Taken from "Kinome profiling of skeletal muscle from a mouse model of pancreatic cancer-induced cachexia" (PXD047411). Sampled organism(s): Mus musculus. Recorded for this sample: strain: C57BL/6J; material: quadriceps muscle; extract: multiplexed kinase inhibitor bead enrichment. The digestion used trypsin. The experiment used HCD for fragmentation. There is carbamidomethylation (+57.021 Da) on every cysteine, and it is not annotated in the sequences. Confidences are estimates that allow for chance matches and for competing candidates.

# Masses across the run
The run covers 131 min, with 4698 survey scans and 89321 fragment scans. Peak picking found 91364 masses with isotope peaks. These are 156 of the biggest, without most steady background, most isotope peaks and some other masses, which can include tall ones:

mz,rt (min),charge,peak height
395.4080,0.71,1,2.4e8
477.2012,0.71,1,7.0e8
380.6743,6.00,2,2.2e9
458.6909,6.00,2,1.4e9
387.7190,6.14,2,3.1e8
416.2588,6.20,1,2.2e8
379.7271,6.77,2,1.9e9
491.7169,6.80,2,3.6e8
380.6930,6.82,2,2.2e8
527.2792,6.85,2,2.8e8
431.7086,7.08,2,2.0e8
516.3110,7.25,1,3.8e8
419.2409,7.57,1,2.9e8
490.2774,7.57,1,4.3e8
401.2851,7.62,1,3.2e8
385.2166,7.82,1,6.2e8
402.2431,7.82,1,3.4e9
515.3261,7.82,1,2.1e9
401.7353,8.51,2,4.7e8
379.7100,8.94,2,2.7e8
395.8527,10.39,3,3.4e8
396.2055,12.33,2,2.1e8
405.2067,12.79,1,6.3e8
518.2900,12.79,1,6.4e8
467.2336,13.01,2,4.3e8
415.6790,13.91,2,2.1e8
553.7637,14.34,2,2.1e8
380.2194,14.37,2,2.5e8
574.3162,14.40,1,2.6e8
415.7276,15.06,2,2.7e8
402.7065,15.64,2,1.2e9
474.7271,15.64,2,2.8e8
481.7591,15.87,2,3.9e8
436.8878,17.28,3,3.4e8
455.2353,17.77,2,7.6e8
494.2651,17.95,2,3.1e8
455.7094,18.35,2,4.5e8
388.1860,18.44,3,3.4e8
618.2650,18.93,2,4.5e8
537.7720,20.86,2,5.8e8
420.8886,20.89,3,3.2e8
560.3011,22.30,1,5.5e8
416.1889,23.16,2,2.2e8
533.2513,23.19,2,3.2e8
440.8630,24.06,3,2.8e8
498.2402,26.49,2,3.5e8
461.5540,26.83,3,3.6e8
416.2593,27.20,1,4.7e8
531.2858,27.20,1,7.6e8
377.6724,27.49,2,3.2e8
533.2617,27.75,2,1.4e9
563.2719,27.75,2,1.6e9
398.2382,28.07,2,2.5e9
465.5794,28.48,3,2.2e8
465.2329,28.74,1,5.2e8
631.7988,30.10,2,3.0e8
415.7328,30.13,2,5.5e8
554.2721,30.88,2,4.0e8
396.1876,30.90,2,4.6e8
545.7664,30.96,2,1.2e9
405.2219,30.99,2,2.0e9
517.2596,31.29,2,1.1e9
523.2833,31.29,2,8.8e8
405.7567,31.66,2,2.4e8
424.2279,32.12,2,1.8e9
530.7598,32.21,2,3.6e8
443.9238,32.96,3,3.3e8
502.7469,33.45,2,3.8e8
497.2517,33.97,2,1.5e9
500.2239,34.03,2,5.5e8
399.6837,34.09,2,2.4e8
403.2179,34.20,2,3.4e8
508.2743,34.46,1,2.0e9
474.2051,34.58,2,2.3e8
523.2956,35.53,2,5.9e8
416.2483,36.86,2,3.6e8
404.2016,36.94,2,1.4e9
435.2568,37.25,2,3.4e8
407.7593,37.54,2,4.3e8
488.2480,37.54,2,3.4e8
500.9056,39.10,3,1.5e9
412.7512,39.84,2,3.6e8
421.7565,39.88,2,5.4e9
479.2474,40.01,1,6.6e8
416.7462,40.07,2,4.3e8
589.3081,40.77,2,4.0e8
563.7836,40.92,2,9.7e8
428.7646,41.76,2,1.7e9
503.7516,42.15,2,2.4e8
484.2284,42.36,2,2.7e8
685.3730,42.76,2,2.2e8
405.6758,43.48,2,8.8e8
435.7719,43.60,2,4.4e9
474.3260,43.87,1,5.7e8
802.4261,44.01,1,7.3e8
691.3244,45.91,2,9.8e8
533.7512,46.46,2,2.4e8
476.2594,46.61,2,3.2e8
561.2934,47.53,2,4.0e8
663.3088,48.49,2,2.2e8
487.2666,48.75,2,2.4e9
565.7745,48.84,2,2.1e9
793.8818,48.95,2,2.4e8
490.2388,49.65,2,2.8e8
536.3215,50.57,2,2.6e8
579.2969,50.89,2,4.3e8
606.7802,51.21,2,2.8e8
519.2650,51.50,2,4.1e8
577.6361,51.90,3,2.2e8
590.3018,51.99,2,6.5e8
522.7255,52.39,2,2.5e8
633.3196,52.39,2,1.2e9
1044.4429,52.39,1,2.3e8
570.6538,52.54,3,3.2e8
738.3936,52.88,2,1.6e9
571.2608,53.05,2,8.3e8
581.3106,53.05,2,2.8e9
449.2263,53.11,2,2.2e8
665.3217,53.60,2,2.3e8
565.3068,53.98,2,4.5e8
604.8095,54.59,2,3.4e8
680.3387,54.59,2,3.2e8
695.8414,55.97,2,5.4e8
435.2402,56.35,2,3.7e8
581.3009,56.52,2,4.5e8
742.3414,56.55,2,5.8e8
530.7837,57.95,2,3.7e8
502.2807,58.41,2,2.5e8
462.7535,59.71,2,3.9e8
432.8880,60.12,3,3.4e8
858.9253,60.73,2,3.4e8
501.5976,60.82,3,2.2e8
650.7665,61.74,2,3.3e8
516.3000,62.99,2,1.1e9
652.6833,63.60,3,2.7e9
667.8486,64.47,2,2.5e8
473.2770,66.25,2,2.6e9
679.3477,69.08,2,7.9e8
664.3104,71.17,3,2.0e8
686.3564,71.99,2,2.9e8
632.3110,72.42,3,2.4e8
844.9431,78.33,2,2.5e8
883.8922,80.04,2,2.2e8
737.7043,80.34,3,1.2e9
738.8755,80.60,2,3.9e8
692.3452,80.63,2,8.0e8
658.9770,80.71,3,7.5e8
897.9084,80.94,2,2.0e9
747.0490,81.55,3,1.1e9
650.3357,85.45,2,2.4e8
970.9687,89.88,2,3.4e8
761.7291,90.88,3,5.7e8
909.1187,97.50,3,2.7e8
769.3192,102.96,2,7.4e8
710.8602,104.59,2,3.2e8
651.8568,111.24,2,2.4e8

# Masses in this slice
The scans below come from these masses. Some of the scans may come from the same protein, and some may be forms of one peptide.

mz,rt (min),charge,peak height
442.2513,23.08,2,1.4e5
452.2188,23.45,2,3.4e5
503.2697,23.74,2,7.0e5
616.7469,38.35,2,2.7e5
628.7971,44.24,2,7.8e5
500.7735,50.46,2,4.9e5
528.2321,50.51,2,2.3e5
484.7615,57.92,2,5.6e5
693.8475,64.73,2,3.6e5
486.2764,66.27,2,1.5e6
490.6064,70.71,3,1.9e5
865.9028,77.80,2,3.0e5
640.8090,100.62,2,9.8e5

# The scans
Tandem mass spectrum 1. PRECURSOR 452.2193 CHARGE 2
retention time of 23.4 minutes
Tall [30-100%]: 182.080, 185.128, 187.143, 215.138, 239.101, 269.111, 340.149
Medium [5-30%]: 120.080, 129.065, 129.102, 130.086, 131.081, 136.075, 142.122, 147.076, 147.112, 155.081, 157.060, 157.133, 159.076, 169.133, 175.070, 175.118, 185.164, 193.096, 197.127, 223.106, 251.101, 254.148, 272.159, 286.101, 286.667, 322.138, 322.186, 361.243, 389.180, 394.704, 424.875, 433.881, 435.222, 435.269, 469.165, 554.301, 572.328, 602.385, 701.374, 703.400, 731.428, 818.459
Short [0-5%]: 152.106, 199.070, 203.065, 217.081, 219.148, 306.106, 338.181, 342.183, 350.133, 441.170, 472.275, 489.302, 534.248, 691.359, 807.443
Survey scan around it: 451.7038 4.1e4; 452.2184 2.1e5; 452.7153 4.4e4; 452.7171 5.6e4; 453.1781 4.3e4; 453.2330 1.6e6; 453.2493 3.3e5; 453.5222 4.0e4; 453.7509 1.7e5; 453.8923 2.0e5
Sequences that fit: {"DSEHIFR": "very likely"}
Ion assignments:
mz,ion
120.080,immonium F
175.070,a2
175.118,y1
203.065,b2
286.667,y4^2+
322.186,y2
342.183,y5-18^2+
394.704,y6^2+
435.269,y3
441.170,a4
469.165,b4
572.328,y4
701.374,y5

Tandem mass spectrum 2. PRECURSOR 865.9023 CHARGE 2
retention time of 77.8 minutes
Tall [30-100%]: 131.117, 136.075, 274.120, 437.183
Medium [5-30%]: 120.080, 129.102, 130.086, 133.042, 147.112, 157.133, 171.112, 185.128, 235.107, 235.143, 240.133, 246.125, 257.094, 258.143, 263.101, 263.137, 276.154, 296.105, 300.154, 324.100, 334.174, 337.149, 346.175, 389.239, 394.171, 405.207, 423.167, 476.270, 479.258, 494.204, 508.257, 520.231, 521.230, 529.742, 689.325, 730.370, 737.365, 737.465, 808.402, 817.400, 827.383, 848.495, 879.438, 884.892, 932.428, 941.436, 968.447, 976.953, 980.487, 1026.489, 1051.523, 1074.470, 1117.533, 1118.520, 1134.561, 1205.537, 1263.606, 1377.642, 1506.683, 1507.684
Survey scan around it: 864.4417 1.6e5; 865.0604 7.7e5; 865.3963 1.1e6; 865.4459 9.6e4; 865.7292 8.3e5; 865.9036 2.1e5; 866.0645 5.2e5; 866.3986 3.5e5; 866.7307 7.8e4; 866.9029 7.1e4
Sequences that fit: {"EPQGISWDSPLDGSNK at M+1": "very likely"}
Ion assignments:
mz,ion
129.102,y1-18
130.086,y1-17
147.112,y1
337.149,b3-18
394.171,b4-18
405.207,y4
520.231,y5
521.230,y5 13C
730.370,y7
817.400,y8
932.428,y9
1205.537,y11

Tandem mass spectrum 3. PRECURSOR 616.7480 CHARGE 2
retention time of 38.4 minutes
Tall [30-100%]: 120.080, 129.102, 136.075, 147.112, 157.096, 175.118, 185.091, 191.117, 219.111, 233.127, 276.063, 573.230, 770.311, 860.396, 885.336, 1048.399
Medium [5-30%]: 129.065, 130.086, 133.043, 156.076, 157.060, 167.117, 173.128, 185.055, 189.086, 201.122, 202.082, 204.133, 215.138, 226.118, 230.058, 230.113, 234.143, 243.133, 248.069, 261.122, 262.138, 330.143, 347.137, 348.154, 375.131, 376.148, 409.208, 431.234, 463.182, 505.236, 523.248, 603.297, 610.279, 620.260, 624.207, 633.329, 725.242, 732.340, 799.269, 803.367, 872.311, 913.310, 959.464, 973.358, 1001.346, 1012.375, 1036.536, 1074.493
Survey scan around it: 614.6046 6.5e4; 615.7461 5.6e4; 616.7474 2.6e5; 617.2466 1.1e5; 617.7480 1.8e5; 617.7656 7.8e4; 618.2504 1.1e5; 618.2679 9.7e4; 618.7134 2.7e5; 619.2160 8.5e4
Sequences that fit: {"SPYDCSNFDK": "near certain"}
Ion assignments:
mz,ion
120.080,immonium F
129.102,y1-18
130.086,y1-17
133.043,immonium C(cam)
136.075,immonium Y
147.112,y1
157.096,a2
185.091,b2
202.082,SN internal
230.058,CS-18 internal
233.127,PY-28 internal
248.069,CS internal
261.122,PY internal
262.138,y2
276.063,DC internal
330.143,b3-18
348.154,b3
376.148,PYD internal
409.208,y3
463.182,b4
505.236,y4-18
523.248,y4
573.230,y9^2+
610.279,y5
770.311,y6
885.336,y7
1048.399,y8

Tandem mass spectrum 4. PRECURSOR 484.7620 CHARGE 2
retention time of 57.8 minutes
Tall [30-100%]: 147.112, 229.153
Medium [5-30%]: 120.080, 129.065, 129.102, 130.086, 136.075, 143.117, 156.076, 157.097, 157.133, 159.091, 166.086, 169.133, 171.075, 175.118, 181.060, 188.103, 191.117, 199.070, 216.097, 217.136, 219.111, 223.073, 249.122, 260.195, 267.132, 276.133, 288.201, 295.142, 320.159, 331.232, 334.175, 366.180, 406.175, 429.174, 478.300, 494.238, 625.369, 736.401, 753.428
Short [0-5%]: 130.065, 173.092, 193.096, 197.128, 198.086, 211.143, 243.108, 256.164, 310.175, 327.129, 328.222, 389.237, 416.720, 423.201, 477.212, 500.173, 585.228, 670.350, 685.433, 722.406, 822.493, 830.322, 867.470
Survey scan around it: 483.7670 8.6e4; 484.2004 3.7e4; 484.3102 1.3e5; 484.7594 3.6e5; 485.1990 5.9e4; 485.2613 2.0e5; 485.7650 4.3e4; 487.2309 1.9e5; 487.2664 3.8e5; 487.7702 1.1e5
Sequences that fit: {"TNQFFAIK": "near certain"}
Ion assignments:
mz,ion
120.080,immonium F
129.102,y1-18
130.086,y1-17
147.112,y1
188.103,a2
198.086,b2-18
199.070,b2-17
216.097,b2
260.195,y2
327.129,b3-17
331.232,y3
366.180,FFA internal
423.201,QFF internal
478.300,y4
494.238,QFFA internal
625.369,y5
736.401,y6-17
753.428,y6
867.470,y7

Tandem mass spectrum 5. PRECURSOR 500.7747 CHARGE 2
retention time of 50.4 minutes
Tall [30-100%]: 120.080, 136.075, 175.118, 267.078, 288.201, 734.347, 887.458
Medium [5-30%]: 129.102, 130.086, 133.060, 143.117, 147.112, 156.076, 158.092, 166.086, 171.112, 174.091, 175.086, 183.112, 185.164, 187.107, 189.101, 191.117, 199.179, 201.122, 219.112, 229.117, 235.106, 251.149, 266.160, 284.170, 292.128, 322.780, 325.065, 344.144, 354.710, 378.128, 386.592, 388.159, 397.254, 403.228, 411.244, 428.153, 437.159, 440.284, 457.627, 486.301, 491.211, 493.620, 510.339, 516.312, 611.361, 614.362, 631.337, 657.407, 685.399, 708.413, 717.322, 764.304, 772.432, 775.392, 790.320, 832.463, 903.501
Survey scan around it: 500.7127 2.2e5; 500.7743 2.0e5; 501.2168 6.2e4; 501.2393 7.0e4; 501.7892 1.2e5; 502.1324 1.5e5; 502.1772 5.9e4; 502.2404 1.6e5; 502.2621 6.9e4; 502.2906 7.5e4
Sequences that fit: {"IDDFILHK": "near certain"}
Ion assignments:
mz,ion
120.080,immonium F
129.102,y1-18
130.086,y1-17
147.112,y1
201.122,a2
229.117,b2
266.160,y2-18
284.170,y2
344.144,b3
378.128,DDF internal
397.254,y3
491.211,b4
510.339,y4
657.407,y5
772.432,y6
887.458,y7

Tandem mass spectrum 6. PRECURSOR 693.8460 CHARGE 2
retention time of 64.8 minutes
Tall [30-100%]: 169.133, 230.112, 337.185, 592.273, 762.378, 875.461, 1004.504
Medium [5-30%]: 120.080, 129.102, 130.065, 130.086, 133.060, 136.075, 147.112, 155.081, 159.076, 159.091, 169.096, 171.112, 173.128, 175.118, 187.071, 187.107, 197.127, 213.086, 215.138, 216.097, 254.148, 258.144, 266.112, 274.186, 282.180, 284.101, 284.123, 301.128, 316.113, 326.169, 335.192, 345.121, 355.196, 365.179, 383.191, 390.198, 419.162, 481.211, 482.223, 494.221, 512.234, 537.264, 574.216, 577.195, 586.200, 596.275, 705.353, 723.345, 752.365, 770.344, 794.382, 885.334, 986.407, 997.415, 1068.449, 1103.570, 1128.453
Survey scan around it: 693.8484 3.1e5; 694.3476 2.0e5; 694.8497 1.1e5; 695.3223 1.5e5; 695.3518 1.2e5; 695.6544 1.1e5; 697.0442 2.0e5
Sequences that fit: {"EGPVEIGLPCSTK": "near certain"}
Ion assignments:
mz,ion
129.102,y1-18
130.086,y1-17
147.112,y1
155.081,GP internal
159.076,a2
169.133,PV-28 internal
171.112,IG internal
187.071,b2
197.127,PV internal
254.148,GPV internal
266.112,b3-18
284.123,b3
326.169,PVE internal
335.192,y3
345.121,PCS internal
355.196,a4
365.179,b4-18
383.191,b4
494.221,b5-18
512.234,b5
592.273,y5
705.353,y6
762.378,y7
875.461,y8
1004.504,y9
1103.570,y10

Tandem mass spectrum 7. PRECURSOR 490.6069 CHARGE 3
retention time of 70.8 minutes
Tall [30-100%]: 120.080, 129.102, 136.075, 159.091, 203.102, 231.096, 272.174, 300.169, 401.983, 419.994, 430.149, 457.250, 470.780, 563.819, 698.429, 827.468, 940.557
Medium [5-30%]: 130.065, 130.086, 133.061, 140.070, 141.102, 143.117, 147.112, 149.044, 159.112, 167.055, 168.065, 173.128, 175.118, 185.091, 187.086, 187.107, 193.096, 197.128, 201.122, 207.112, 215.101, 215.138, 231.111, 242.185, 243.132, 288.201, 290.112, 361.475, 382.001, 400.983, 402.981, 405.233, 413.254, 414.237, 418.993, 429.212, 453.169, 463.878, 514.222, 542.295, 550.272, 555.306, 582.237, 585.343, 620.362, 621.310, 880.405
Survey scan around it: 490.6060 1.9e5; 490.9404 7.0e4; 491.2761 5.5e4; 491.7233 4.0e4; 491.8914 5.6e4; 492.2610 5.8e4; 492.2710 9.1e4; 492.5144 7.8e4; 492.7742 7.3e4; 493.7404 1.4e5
Sequences that fit: {"TEIWLELKPQGR": "near certain"}
Ion assignments:
mz,ion
159.091,immonium W
175.118,y1
203.102,a2
231.096,b2
405.233,y7-18^2+
413.254,IWL internal
414.237,y7^2+
429.212,EIW internal
457.250,y4
470.780,y8^2+
542.295,EIWL internal
555.306,y9-17^2+
563.819,y9^2+
585.343,y5
620.362,y10^2+
698.429,y6
827.468,y7
940.557,y8

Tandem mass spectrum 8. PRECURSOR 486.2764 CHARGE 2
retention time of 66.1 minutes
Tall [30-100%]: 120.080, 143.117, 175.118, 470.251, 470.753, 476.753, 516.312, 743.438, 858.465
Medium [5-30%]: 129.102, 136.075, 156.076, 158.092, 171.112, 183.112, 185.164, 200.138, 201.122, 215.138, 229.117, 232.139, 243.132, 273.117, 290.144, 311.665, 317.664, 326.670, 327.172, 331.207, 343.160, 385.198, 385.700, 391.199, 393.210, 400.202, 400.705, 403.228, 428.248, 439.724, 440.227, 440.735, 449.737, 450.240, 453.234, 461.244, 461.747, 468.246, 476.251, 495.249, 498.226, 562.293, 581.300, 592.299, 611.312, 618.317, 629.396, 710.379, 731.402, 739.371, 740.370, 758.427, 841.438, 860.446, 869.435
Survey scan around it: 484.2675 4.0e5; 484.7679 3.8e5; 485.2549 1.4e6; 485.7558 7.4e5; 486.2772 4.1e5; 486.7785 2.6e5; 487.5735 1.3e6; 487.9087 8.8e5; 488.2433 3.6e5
Sequences that fit: {"LDNILLDR": "near certain"}
Ion assignments:
mz,ion
158.092,y1-17
175.118,y1
201.122,a2
229.117,b2
273.117,y2-17
290.144,y2
343.160,b3
403.228,y3
516.312,y4
629.396,y5
743.438,y6
841.438,y7-17
858.465,y7

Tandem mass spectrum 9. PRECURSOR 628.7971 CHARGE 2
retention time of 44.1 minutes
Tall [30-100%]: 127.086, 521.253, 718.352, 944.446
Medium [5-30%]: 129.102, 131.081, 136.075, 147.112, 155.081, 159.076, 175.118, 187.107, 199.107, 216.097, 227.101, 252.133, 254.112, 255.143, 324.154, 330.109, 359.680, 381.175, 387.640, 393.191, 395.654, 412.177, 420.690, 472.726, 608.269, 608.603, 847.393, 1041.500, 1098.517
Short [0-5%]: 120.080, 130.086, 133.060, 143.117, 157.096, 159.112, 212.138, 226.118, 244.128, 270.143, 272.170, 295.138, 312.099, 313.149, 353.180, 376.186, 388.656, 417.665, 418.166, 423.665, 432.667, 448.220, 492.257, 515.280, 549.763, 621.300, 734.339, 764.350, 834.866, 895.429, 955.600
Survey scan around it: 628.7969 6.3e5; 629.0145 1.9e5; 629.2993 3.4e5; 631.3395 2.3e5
Sequences that fit: {"SAGPPEPEVSMR": "near certain"}
Ion assignments:
mz,ion
127.086,GP-28 internal
131.081,a2
155.081,GP internal
159.076,b2
159.112,VS-28 internal
175.118,y1
187.107,VS internal
199.107,PE-28 internal
216.097,b3
226.118,AGP internal
227.101,PE internal
252.133,GPP internal
295.138,b4-18
313.149,b4
324.154,PPE internal
359.680,y6^2+
381.175,GPPE internal
393.191,y3
472.726,y8^2+
492.257,y4
521.253,y9^2+
549.763,y10^2+
621.300,y5
718.352,y6
847.393,y7
944.446,y8
1041.500,y9
1098.517,y10

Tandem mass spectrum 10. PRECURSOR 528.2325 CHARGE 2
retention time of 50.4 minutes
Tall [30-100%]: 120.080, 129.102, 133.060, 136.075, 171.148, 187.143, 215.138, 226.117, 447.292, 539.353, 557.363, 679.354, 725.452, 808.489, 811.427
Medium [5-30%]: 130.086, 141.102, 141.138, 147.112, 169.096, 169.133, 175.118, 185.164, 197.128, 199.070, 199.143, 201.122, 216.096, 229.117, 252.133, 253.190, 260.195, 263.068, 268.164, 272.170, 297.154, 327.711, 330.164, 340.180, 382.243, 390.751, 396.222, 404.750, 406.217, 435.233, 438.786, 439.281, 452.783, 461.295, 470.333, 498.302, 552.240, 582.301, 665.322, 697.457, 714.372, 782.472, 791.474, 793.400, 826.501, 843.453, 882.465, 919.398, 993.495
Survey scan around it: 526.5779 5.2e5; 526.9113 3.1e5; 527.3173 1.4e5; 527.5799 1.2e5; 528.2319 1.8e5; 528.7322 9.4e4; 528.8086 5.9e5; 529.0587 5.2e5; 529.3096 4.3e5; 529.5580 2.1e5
Sequences that fit: {"M[+15.9949]DNPFYPR": "near certain"}
Ion assignments:
mz,ion
120.080,immonium F
136.075,immonium Y
175.118,y1
199.070,b2-64
263.068,b2
272.170,y2
340.180,y5^2+
435.233,y3
582.301,y4
679.354,y5
793.400,y6

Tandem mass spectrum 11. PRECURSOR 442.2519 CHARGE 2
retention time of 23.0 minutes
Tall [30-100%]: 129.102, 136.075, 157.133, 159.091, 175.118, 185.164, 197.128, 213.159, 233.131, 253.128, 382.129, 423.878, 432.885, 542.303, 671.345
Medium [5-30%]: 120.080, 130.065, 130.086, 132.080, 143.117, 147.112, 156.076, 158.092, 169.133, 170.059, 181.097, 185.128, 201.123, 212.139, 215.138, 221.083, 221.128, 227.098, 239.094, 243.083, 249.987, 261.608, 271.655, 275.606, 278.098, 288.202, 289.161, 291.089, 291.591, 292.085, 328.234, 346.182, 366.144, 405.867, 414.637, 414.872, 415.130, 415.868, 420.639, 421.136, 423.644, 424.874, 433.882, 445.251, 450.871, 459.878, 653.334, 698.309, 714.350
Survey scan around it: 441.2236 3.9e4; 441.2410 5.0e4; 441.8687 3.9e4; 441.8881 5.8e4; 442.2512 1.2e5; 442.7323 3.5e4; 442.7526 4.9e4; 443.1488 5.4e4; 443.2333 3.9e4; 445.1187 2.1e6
Sequences that fit: {"VIEPVGNR": "near certain"}
Ion assignments:
mz,ion
158.092,y1-17
175.118,y1
185.164,a2
213.159,b2
271.655,y5^2+
289.161,y2
346.182,y3
445.251,y4
542.303,y5
653.334,y6-18
671.345,y6

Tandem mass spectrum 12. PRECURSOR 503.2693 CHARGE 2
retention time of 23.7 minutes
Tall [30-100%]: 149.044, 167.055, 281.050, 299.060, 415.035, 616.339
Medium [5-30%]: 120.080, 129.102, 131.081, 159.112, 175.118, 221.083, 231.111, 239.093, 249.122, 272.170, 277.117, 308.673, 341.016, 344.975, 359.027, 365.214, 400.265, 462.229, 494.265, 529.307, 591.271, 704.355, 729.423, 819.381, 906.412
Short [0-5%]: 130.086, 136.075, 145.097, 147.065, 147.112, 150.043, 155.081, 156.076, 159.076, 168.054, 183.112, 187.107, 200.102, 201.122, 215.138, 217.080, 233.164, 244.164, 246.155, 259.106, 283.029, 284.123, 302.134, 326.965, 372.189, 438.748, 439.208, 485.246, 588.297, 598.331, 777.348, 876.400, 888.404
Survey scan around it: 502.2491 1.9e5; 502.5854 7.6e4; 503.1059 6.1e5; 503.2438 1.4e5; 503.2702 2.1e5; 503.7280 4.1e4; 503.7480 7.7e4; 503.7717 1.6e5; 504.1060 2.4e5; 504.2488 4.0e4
Sequences that fit: {"EFLSEKPR": "near certain"}
Ion assignments:
mz,ion
120.080,immonium F
175.118,y1
249.122,a2
259.106,b2-18
272.170,y2
277.117,b2
308.673,y5^2+
365.214,y6^2+
372.189,b3-18
400.265,y3
438.748,y7^2+
494.265,p-18^2+
529.307,y4
598.331,y5-18
616.339,y5
729.423,y6
Probable co-eluting peptide: VSDLESEAR (2+, m/z 503.24): b2 187.107, y2 246.155, b3 302.134, y4 462.229, y5 591.271, y6 704.355, y7 819.381, y8 906.412

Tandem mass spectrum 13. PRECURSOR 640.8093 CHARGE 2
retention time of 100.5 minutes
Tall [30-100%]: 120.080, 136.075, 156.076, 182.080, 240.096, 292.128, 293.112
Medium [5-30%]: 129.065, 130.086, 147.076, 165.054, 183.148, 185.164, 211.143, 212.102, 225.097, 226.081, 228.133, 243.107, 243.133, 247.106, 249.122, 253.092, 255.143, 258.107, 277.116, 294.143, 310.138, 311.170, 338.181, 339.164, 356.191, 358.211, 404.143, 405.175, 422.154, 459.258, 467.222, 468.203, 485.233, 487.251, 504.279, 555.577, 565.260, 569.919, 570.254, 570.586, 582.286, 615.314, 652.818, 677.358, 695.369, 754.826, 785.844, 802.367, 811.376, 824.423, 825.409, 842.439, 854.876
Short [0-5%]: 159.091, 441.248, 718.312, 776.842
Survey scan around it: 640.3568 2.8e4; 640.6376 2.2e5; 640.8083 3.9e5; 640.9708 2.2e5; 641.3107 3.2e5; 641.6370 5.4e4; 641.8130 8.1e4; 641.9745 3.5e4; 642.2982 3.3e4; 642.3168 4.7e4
Sequences that fit: no peptide assigned

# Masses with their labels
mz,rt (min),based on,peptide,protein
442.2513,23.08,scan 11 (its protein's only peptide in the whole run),VIEPVGNR,Pik3ca (rests on one peptide)
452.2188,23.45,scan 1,DSEHIFR,Prkcq
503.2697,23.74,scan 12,EFLSEKPR,Prkcq
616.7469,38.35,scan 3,SPYDCSNFDK,Prkcq
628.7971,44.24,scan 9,SAGPPEPEVSMR,Prkcq
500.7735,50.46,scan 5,IDDFILHK,Prkcq
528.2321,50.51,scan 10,M[+15.9949]DNPFYPR,Prkcq
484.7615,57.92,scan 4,TNQFFAIK,Prkcq
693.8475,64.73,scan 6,EGPVEIGLPCSTK,Prkcq
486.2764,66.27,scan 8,LDNILLDR,Prkcq
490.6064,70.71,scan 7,TEIWLELKPQGR,Prkcq
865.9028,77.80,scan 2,EPQGISWDSPLDGSNK at M+1,Prkcq
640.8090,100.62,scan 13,no label,-

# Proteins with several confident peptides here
- Scans 1, 2, 3, 4, 5, 6, 7, 8, 9, 10 and 12: 11 peptides of Protein kinase C theta type (Prkcq, Q02111). These scans cover residues 103-114, 306-325, 340-367, 377-384, 402-409, 507-514, 593-600 and 657-674 of its 707 residues.